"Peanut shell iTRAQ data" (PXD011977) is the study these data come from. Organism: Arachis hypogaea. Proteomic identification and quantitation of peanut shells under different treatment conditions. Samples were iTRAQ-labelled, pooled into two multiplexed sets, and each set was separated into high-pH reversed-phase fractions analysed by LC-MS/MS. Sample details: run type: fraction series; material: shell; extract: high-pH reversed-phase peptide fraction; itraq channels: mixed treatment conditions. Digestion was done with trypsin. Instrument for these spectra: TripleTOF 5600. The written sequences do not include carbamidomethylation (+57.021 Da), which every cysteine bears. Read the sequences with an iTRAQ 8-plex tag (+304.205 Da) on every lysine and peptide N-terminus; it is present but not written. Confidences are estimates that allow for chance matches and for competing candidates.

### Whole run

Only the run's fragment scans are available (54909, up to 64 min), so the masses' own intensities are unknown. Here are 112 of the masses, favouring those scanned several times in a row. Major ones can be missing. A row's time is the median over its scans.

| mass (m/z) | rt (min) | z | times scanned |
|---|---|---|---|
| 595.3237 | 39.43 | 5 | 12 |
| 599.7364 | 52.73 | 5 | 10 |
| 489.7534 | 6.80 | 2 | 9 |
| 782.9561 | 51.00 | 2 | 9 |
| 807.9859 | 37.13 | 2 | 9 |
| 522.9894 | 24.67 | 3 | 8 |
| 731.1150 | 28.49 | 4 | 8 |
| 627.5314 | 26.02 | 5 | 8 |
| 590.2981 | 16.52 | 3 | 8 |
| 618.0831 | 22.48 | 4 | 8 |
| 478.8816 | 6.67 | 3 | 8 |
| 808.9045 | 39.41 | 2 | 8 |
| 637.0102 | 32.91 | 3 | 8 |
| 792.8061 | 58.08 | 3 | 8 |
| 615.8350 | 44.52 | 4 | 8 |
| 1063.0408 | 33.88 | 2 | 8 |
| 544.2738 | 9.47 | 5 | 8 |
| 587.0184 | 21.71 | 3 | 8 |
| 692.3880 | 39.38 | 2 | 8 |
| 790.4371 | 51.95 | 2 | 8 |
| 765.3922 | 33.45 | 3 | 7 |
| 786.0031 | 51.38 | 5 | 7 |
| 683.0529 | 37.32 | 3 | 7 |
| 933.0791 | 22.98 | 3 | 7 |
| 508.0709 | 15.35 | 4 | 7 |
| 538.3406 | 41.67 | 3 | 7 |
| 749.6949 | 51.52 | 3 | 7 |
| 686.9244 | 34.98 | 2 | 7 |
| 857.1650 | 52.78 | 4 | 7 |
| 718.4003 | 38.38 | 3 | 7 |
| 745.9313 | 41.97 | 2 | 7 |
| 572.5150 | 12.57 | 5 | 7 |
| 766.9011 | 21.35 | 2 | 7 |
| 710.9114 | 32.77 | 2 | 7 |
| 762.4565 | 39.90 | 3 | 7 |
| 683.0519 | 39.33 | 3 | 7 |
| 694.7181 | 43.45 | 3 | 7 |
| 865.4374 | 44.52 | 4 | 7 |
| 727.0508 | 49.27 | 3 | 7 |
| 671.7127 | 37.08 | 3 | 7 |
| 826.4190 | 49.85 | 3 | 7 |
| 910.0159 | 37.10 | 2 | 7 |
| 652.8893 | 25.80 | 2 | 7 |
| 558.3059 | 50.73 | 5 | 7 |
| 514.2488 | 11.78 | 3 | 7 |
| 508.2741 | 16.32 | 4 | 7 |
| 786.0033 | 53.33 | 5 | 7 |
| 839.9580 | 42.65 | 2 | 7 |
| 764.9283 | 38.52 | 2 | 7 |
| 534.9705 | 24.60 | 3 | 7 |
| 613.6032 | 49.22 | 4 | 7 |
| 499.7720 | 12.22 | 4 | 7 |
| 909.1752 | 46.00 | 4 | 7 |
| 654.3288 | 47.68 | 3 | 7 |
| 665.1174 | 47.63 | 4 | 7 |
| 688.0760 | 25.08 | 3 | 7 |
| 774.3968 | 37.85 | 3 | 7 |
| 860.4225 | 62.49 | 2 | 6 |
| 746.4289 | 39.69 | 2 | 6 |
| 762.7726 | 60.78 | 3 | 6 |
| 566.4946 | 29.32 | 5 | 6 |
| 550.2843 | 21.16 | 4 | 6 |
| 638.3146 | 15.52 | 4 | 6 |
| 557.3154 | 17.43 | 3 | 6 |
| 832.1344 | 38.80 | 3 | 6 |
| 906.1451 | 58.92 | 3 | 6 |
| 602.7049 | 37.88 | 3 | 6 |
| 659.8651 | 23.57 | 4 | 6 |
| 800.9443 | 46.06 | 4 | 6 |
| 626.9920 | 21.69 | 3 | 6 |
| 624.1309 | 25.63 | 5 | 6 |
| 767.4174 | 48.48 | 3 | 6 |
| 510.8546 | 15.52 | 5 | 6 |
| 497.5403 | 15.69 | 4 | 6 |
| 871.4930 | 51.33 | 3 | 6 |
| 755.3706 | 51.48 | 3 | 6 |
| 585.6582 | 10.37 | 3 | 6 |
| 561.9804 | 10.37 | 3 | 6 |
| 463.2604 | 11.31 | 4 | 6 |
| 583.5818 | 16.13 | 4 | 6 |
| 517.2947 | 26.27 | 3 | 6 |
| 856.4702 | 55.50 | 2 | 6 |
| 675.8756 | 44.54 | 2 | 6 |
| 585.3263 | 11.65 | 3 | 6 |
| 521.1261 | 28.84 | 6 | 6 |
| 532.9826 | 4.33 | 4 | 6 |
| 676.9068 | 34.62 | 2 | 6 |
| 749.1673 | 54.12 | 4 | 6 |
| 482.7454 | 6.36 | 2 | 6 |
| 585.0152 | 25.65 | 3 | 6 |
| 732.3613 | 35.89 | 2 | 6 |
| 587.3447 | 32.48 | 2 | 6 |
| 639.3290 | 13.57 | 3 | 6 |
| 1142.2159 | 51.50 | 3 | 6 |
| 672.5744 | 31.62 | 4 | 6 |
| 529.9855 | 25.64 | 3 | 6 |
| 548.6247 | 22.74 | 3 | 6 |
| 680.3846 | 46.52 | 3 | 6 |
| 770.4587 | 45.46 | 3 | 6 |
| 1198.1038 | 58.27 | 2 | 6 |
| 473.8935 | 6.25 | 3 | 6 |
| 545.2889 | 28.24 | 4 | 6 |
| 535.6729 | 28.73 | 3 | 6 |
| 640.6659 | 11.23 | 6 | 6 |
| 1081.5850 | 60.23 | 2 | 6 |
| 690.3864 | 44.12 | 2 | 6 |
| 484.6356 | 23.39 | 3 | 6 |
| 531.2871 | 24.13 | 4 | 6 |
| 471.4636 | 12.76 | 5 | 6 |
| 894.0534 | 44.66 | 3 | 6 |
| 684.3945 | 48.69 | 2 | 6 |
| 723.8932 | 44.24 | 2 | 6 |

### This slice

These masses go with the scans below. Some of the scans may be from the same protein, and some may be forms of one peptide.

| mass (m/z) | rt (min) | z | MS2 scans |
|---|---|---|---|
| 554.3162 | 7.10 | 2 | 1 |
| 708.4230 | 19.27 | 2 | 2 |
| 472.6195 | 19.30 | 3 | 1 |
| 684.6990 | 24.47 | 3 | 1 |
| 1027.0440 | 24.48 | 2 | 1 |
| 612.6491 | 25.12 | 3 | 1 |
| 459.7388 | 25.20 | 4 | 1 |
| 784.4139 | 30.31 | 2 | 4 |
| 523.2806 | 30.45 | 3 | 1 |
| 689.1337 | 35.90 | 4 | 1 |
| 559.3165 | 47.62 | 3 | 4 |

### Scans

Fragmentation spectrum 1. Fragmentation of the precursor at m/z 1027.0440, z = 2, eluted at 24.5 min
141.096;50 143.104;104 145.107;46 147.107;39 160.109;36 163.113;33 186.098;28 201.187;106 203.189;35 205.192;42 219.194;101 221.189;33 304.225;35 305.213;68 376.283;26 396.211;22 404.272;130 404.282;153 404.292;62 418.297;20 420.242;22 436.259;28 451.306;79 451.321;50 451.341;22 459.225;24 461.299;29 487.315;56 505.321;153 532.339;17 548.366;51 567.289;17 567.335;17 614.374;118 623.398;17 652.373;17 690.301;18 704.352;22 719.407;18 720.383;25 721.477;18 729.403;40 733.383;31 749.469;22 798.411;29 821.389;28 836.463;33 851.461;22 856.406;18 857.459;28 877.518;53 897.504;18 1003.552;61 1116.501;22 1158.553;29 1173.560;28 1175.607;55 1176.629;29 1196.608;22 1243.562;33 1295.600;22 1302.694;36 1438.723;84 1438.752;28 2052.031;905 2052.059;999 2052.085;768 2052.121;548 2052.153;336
Ions assigned: 451.321 y1 +K | 614.374 y2 +Y | 729.403 y3 +D | 857.459 y4 +Q | 1175.607 y7 +GNF | 404.282 b1 +V | 505.321 b2 +T | 877.518 b5 +PFQ | 1438.723 b10 | 1158.553 y7-NH3 | 487.315 b2-H2O | 376.283 a1 | 2052.085 prec | 305.213 cleaved tag
Interpretation: VTPFQGNFQDYK picked at isotope +1 (prob. 90%)

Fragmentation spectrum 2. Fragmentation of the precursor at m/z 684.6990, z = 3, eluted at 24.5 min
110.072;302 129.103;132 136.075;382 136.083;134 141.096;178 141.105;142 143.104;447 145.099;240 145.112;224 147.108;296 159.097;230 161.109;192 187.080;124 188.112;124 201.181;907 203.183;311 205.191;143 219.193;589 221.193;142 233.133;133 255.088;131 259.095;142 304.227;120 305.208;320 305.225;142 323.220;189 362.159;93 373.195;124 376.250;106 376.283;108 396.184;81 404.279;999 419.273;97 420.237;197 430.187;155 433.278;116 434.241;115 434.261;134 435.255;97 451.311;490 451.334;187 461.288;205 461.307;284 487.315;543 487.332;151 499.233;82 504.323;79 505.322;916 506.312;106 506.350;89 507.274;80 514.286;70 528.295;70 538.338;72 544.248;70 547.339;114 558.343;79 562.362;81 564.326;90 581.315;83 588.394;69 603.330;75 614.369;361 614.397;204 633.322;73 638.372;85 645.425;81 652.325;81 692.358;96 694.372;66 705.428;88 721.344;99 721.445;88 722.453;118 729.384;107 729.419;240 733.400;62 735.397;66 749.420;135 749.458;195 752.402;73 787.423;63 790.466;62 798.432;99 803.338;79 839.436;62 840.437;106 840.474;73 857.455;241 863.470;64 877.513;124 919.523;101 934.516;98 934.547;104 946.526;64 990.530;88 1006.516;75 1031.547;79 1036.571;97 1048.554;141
Ions assigned: 451.311 y1 +K | 614.369 y2 +Y | 729.419 y3 +D | 857.455 y4 +Q | 652.325 y8++ | 404.279 b1 +V | 505.322 b2 +T | 749.458 b4 +PF | 877.513 b5 +Q | 934.516 b6 +G | 1048.554 b7 +N | 839.436 y4-H2O | 840.437 y4-NH3 | 420.237 y4-H2O++ | 487.315 b2-H2O | 1031.547 b7-NH3 | 376.283 a1 | 721.445 a4 | 136.075 immonium Y | 305.208 cleaved tag
Interpretation: VTPFQGNFQDYK (prob. 99%)

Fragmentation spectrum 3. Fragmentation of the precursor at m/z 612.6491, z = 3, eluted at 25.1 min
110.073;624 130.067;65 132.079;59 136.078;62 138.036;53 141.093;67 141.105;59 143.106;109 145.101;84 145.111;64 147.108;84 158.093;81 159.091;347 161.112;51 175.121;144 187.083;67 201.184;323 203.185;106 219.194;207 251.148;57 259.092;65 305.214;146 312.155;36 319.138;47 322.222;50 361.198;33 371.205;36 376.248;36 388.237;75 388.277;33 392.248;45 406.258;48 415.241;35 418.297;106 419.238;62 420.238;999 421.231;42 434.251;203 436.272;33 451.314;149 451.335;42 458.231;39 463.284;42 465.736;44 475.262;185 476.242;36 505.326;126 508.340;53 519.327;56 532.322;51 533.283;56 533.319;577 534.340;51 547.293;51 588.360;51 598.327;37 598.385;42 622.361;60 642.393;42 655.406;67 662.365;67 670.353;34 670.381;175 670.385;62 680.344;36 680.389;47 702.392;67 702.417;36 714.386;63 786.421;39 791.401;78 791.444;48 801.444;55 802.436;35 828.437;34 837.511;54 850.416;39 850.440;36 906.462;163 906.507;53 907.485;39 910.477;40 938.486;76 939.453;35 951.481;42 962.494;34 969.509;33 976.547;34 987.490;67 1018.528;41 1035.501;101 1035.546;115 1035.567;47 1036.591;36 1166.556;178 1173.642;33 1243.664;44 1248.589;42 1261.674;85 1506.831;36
Ions assigned: 175.121 y1 +R | 388.237 y4 +VGG | 475.262 y5 +S | 702.392 y7 +NI | 906.462 y9 +GF | 1166.556 y11 +ME | 420.238 b1 +D | 533.319 b2 +I | 670.381 b3 +H | 465.736 b5++ +ME | 987.490 b6 +G | 1248.589 b8 +FN | 158.093 y1-NH3 | 371.205 y4-NH3 | 458.231 y5-NH3 | 392.248 a1 | 505.326 a2 | 642.393 a3 | 251.148 internal IH | 319.138 internal GFN | 110.073 immonium H | 305.214 cleaved tag
Interpretation: DIHMEGFNISVGGR (prob. 90%)

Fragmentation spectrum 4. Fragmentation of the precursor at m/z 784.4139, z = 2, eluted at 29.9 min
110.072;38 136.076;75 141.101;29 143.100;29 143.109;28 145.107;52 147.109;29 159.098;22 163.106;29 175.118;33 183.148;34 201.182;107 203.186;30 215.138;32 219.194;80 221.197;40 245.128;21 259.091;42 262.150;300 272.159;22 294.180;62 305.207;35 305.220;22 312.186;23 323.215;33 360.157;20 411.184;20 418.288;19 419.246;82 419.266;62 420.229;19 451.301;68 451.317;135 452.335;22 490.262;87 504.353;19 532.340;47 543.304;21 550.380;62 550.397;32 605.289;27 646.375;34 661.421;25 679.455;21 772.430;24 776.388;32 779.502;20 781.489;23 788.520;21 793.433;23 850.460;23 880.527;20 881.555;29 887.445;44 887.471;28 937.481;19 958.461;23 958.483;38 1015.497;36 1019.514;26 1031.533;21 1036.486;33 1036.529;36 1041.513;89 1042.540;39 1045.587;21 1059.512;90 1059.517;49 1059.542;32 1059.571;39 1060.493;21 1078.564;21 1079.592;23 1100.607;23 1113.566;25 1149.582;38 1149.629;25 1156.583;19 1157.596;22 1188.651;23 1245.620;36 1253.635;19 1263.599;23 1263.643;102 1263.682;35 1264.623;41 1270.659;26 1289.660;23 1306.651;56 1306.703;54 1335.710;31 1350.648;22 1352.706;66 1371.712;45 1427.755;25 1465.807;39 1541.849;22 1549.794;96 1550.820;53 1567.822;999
Ions assigned: 175.118 y1 +R | 262.150 y2 +S | 490.262 y4 +LD | 605.289 y5 +D | 1036.486 y9 | 1149.582 y10 +L | 419.246 b1 +N | 532.340 b2 +L | 646.375 b3 +N | 793.433 b4 +F | 850.460 b5 +G | 1078.564 b7 +ID | 1306.703 b9 +LD | 245.128 y2-NH3 | 360.157 y3-NH3 | 1289.660 b9-NH3 | 504.353 a2 | 1567.822 prec
Interpretation: NLNFGIDLDSR (prob. 99%)

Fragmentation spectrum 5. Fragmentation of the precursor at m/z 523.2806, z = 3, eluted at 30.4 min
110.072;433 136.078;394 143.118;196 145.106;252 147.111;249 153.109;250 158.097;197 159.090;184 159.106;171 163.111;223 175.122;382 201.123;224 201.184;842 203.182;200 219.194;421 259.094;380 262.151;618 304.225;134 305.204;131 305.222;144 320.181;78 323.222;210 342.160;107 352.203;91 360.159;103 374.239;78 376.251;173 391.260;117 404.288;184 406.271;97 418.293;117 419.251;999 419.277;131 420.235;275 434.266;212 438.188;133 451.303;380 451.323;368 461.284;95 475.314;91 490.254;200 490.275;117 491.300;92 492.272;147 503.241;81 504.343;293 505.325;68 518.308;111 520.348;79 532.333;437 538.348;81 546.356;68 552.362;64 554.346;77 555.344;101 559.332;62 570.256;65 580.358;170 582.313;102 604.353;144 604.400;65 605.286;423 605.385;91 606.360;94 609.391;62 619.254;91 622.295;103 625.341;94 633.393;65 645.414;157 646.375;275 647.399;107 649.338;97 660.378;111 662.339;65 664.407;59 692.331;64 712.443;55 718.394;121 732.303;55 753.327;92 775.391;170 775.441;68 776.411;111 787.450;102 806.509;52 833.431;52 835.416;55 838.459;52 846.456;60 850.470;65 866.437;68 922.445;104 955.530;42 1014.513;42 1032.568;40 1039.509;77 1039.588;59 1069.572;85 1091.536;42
The same neutral mass as scan 4, in a different charge state. Shared peaks include scan 4's b1, b2, b3, b5, y1, y2, y4 and y5.
Ions assigned: 175.122 y1 +R | 262.151 y2 +S | 490.254 y4 +LD | 605.286 y5 +D | 775.391 y7 +GI | 922.445 y8 +F | 419.251 b1 +N | 532.333 b2 +L | 646.375 b3 +N | 850.470 b5 +FG | 775.441 b4-H2O | 776.411 b4-NH3 | 833.431 b5-NH3 | 391.260 a1 | 504.343 a2
Interpretation: NLNFGIDLDSR (prob. 99%)

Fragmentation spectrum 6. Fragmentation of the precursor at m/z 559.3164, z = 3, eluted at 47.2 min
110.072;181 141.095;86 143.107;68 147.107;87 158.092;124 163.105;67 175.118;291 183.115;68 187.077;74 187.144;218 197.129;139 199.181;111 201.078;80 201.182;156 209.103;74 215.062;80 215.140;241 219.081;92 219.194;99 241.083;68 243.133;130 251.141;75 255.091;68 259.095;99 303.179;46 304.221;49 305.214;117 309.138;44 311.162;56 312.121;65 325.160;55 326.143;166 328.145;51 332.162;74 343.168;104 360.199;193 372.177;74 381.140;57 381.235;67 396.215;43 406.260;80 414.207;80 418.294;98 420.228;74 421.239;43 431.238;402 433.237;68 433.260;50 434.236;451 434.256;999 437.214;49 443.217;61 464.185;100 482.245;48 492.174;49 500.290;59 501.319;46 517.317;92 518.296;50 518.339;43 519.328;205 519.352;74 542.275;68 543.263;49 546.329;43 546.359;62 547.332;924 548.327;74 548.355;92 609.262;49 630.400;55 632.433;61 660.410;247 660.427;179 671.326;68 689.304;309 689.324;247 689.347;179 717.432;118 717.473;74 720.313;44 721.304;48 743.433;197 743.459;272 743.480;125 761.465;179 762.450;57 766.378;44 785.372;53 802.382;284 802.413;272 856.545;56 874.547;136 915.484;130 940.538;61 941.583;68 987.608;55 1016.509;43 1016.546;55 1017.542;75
Ions assigned: 175.118 y1 +R | 303.179 y2 +Q | 360.199 y3 +G | 431.238 y4 +A | 689.324 y6 +EE | 802.413 y7 +L | 915.484 y8 +I | 1016.546 y9 +T | 434.256 b1 +E | 547.332 b2 +L | 660.427 b3 +I | 761.465 b4 +T | 874.547 b5 +I | 158.092 y1-NH3 | 343.168 y3-NH3 | 414.207 y4-NH3 | 542.275 y5-H2O | 543.263 y5-NH3 | 785.372 y7-NH3 | 743.459 b4-H2O | 856.545 b5-H2O | 406.260 a1 | 519.352 a2 | 632.433 a3 | 187.144 internal IT-CO | 197.129 internal IT-H2O | 215.140 internal IT | 241.083 internal EE-H2O | 243.133 internal LE | 259.095 internal EE | 372.177 internal LEE | 443.217 internal LEEA | 305.214 cleaved tag
Interpretation: ELITILEEAGQR (prob. 99%)

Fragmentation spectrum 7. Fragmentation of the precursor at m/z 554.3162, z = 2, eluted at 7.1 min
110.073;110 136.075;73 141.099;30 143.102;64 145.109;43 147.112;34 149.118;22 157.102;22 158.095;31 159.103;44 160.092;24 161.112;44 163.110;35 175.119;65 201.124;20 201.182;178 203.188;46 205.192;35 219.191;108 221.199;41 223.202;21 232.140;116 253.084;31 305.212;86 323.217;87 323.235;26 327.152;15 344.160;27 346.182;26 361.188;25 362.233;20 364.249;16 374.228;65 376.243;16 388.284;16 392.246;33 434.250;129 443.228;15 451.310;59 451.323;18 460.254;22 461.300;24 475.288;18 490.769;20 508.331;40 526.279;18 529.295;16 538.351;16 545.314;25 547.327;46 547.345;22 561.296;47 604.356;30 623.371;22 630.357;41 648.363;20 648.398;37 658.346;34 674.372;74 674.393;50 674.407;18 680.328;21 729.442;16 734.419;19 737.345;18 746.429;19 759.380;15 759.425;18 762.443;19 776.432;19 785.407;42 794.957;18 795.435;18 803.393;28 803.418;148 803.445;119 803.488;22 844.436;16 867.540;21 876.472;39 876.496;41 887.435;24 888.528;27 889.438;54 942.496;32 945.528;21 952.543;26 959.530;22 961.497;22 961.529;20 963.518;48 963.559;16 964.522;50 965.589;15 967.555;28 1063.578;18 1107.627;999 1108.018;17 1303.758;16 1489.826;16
Ions assigned: 175.119 y1 +R | 232.140 y2 +G | 361.188 y3 +E | 460.254 y4 +V | 561.296 y5 +T | 674.393 y6 +I | 434.250 b1 +E | 547.345 b2 +I | 648.398 b3 +T | 876.496 b5 +VE | 158.095 y1-NH3 | 344.160 y3-NH3 | 443.228 y4-NH3 | 729.442 b4-H2O | 545.314 prec-H2O++ | 1107.627 prec | 305.212 cleaved tag
Interpretation: EITVEGR (prob. 90%)

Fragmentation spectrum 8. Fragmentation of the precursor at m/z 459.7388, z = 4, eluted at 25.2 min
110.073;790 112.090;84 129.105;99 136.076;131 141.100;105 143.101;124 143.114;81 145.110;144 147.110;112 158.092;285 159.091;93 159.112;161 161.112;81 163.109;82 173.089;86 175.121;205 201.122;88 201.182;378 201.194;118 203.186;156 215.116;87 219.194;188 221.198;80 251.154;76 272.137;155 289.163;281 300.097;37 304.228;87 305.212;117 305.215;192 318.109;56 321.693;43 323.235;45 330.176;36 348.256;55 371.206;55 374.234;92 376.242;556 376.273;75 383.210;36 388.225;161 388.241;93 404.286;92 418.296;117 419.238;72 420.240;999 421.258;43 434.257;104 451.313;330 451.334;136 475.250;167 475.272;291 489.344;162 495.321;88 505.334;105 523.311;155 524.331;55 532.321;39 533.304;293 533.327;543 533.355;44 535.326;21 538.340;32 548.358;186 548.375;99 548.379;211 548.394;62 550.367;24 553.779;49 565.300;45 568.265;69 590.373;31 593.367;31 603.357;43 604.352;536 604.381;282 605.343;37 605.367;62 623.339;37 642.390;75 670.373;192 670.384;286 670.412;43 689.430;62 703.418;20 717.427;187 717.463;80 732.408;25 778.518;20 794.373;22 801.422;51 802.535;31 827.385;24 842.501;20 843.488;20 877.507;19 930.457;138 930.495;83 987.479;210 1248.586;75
The same neutral mass as scan 3, in a different charge state and at about the same time. The peaks in common include that scan's b1, b2, b3, b6, b8 and y1.
Ions assigned: 175.121 y1 +R | 289.163 y3 +GG | 388.225 y4 +V | 420.240 b1 +D | 533.327 b2 +I | 670.384 b3 +H | 801.422 b4 +M | 930.457 b5 +E | 987.479 b6 +G | 1248.586 b8 +FN | 158.092 y1-NH3 | 215.116 y2-NH3 | 272.137 y3-NH3 | 371.206 y4-NH3 | 505.334 a2 | 642.390 a3 | 318.109 internal MEG | 110.073 immonium H | 305.212 cleaved tag
Interpretation: DIHMEGFNISVGGR (prob. 90%)

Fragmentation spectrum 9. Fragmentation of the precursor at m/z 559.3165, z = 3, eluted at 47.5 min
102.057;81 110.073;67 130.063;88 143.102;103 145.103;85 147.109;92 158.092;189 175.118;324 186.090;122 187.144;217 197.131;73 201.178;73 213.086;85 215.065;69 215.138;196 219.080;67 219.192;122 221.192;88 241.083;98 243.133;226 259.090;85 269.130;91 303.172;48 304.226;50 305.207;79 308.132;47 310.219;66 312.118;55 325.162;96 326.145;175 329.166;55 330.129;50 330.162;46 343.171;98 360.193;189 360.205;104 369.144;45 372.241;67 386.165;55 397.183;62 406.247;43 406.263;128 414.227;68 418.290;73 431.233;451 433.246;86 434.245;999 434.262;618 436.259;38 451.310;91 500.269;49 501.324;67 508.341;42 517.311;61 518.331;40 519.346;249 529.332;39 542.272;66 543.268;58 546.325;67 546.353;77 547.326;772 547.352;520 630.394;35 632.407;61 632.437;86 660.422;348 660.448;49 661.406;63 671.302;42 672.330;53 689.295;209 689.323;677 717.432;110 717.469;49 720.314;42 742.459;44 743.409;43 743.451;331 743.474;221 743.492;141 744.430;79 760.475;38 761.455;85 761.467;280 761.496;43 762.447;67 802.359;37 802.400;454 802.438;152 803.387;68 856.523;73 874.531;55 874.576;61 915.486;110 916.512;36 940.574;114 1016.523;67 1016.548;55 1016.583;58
Same precursor as scan 6 and at about the same time. Recurring here: that scan's y1, y2, y3, y4, y6, y7, y8 and y9.
Ions assigned: 175.118 y1 +R | 303.172 y2 +Q | 360.205 y3 +G | 431.233 y4 +A | 689.323 y6 +EE | 802.400 y7 +L | 915.486 y8 +I | 1016.548 y9 +T | 434.262 b1 +E | 660.422 b3 +LI | 761.467 b4 +T | 158.092 y1-NH3 | 343.171 y3-NH3 | 542.272 y5-H2O | 671.302 y6-H2O | 529.332 b2-H2O | 743.451 b4-H2O | 406.263 a1 | 519.346 a2 | 632.437 a3 | 312.118 internal EEA-H2O | 330.129 internal EEA | 386.165 internal EAGQ
Interpretation: ELITILEEAGQR (prob. 99%)

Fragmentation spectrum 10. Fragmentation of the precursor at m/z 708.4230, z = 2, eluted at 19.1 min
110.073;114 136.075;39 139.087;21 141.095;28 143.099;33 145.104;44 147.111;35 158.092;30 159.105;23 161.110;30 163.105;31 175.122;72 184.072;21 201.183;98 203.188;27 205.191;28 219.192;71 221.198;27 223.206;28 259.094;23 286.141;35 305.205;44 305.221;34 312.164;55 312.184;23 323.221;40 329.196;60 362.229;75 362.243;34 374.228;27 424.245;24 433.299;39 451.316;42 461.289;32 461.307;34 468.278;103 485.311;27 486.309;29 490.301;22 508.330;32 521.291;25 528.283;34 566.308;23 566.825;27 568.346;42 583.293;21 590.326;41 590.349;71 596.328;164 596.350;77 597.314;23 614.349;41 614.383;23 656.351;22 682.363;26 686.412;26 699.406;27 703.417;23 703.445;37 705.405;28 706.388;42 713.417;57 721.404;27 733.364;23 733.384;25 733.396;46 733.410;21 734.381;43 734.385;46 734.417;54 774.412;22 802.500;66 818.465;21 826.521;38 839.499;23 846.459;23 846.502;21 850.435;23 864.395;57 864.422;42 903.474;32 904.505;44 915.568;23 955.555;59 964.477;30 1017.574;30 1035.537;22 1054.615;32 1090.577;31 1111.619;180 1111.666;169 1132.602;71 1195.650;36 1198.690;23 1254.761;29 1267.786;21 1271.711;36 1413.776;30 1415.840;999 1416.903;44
Ions assigned: 175.122 y1 +R | 329.196 y3 +PG | 713.417 y7 | 826.521 y8 +I | 955.555 y9 +E | 1054.615 y10 +V | 362.229 b1 +G | 461.307 b2 +V | 590.349 b3 +E | 703.417 b4 +I | 802.500 b5 +V | 915.568 b6 +I | 158.092 y1-NH3 | 312.164 y3-NH3 | 596.350 y6-H2O | 433.299 a2
Interpretation: GVEIVIATPGR (prob. 99%)

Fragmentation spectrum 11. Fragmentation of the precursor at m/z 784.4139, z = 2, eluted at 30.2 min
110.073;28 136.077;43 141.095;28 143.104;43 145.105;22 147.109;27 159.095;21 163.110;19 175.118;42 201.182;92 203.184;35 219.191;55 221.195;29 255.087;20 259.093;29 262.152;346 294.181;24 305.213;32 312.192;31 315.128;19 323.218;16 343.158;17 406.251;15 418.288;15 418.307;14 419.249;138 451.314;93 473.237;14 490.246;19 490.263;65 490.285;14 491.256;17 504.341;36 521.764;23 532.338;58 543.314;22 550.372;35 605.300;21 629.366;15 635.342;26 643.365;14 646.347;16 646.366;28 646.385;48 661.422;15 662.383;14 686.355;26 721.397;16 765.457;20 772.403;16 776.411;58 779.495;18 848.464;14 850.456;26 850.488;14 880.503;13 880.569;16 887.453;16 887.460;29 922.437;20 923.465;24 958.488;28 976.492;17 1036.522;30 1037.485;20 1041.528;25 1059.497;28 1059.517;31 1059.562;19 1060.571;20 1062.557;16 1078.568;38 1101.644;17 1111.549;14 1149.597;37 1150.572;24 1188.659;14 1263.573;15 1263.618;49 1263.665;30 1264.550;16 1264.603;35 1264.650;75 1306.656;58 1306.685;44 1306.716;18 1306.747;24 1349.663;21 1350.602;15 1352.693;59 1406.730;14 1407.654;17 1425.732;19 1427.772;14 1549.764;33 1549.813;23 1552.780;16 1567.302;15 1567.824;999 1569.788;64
The same precursor as scan 4 and at about the same time. Recurring here: that scan's b3, b7, b9, y1, y2, y4, y5 and y10.
Ions assigned: 175.118 y1 +R | 262.152 y2 +S | 490.263 y4 +LD | 605.300 y5 +D | 1036.522 y9 | 1149.597 y10 +L | 419.249 b1 +N | 532.338 b2 +L | 646.385 b3 +N | 850.488 b5 +FG | 1078.568 b7 +ID | 1306.685 b9 +LD | 473.237 y4-NH3 | 629.366 b3-NH3 | 776.411 b4-NH3 | 1060.571 b7-H2O | 504.341 a2 | 305.213 cleaved tag
Interpretation: NLNFGIDLDSR (prob. 99%)

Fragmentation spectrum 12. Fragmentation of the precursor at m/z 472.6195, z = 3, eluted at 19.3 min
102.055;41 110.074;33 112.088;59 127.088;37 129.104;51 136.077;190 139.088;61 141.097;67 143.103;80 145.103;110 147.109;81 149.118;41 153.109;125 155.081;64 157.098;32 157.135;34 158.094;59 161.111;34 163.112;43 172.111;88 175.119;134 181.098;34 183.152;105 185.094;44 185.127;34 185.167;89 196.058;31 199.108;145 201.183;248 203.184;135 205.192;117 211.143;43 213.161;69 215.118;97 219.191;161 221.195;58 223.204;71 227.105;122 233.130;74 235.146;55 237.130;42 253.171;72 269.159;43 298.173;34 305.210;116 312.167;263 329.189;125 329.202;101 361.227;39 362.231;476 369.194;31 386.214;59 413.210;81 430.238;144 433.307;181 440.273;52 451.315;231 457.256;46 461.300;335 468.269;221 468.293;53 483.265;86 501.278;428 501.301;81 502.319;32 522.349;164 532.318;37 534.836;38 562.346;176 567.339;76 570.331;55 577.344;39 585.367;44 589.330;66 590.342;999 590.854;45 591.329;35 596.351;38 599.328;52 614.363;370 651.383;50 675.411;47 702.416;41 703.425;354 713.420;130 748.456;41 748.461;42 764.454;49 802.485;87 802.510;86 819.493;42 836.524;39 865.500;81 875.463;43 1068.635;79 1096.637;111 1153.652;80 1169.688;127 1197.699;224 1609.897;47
Same neutral mass as scan 10, at another charge and at about the same time. Recurring here: scan 10's b1, b2, b3, b4, b5, y1, y3 and y7.
Ions assigned: 175.119 y1 +R | 329.189 y3 +PG | 430.238 y4 +T | 501.278 y5 +A | 614.363 y6 +I | 713.420 y7 +V | 362.231 b1 +G | 461.300 b2 +V | 590.342 b3 +E | 703.425 b4 +I | 802.485 b5 +V | 158.094 y1-NH3 | 215.118 y2-NH3 | 312.167 y3-NH3 | 413.210 y4-NH3 | 483.265 y5-H2O | 596.351 y6-H2O | 433.307 a2 | 562.346 a3 | 155.081 internal PG | 185.127 internal IA | 199.108 internal TP | 102.055 immonium E | 305.210 cleaved tag
Interpretation: GVEIVIATPGR (prob. 99%)

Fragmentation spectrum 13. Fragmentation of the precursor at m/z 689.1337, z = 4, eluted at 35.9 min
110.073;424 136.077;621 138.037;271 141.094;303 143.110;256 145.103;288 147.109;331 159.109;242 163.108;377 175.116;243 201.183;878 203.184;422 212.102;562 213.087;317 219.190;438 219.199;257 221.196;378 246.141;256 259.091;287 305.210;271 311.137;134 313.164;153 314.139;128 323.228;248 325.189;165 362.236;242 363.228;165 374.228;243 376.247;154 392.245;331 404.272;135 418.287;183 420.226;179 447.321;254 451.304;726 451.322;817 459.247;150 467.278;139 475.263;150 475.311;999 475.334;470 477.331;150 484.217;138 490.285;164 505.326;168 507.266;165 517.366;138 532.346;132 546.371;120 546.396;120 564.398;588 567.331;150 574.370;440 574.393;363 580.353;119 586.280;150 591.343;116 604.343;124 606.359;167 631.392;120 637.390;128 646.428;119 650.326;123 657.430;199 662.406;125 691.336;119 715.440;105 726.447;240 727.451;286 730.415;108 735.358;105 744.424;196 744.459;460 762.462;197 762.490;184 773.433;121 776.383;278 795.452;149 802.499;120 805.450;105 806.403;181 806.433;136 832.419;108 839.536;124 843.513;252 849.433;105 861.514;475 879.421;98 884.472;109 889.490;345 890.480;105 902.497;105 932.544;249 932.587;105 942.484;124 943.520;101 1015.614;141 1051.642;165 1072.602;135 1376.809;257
Ions assigned: 451.322 y1 +K | 564.398 y2 +I | 727.451 y3 +Y | 1051.642 y6 +PNL | 362.236 b1 +G | 475.311 b2 +L | 574.393 b3 +V | 762.462 b5 +TS | 932.587 b7 +VA | 902.497 y13-H2O++ | 657.430 b4-H2O | 744.459 b5-H2O | 843.513 b6-H2O | 447.321 a2 | 546.396 a3 | 325.189 internal PNL | 136.077 immonium Y | 305.210 cleaved tag
Interpretation: GLVTSVAQQVDGENPNLYIK (prob. 90%)

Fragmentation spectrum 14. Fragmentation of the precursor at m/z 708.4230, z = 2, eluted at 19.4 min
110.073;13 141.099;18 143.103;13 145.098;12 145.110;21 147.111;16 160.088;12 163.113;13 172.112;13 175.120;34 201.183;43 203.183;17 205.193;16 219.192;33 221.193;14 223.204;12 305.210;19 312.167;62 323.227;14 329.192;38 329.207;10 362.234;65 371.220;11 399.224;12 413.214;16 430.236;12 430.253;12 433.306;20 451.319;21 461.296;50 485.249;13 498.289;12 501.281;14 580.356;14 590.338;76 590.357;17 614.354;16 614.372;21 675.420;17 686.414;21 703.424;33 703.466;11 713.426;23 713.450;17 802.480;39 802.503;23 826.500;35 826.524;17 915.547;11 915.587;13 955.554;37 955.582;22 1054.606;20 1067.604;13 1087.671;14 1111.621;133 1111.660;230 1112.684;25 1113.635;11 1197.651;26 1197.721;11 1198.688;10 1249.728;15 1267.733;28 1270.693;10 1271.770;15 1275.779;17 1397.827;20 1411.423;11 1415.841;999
Same precursor as scan 10 and at about the same time. The peaks in common include that scan's b5, b6, y1, y3, y7, y8, y9 and y10.
Ions assigned: 175.120 y1 +R | 329.192 y3 +PG | 430.236 y4 +T | 501.281 y5 +A | 614.354 y6 +I | 713.426 y7 +V | 826.524 y8 +I | 955.554 y9 +E | 1054.606 y10 +V | 362.234 b1 +G | 461.296 b2 +V | 590.338 b3 +E | 703.424 b4 +I | 802.503 b5 +V | 915.587 b6 +I | 1087.671 b8 +AT | 312.167 y3-NH3 | 413.214 y4-NH3 | 433.306 a2 | 1415.841 prec | 305.210 cleaved tag
Interpretation: GVEIVIATPGR (prob. 99%)

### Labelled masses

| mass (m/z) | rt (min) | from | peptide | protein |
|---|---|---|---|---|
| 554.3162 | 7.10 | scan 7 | EITVEGR | RNA helicase (A0A445BUS5) |
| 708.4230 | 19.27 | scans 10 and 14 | GVEIVIATPGR | RNA helicase (A0A445BUS5) |
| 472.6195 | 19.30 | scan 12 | GVEIVIATPGR | RNA helicase (A0A445BUS5) |
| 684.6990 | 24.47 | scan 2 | VTPFQGNFQDYK | ABC transporter domain-containing protein (A0A445BQQ8) |
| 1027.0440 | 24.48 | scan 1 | VTPFQGNFQDYK picked at isotope +1 | ABC transporter domain-containing protein (A0A445BQQ8) |
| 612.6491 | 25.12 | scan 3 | DIHMEGFNISVGGR | ABC transporter domain-containing protein (A0A445BQQ8) |
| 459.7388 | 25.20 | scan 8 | DIHMEGFNISVGGR | ABC transporter domain-containing protein (A0A445BQQ8) |
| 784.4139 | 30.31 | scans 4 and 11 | NLNFGIDLDSR | ABC transporter domain-containing protein (A0A445BQQ8) |
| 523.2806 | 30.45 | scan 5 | NLNFGIDLDSR | ABC transporter domain-containing protein (A0A445BQQ8) |
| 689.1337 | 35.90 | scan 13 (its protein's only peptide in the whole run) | GLVTSVAQQVDGENPNLYIK | 4-coumarate--CoA ligase (A0A445AV13) (rests on one peptide) |
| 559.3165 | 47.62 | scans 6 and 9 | ELITILEEAGQR | RNA helicase (A0A445BUS5) |

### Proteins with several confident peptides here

- Scans 1, 2, 3, 4, 5, 8 and 11: 3 peptides of ABC transporter domain-containing protein (Ahy_A09g046760, A0A445BQQ8). These scans cover residues 174-187, 518-528 and 693-704 of its 709 residues.
- Scans 6, 7, 9, 10, 12 and 14: 3 peptides of RNA helicase (Ahy_A08g038947, A0A445BUS5). These scans cover residues 138-144, 274-284 and 510-521 of its 554 residues.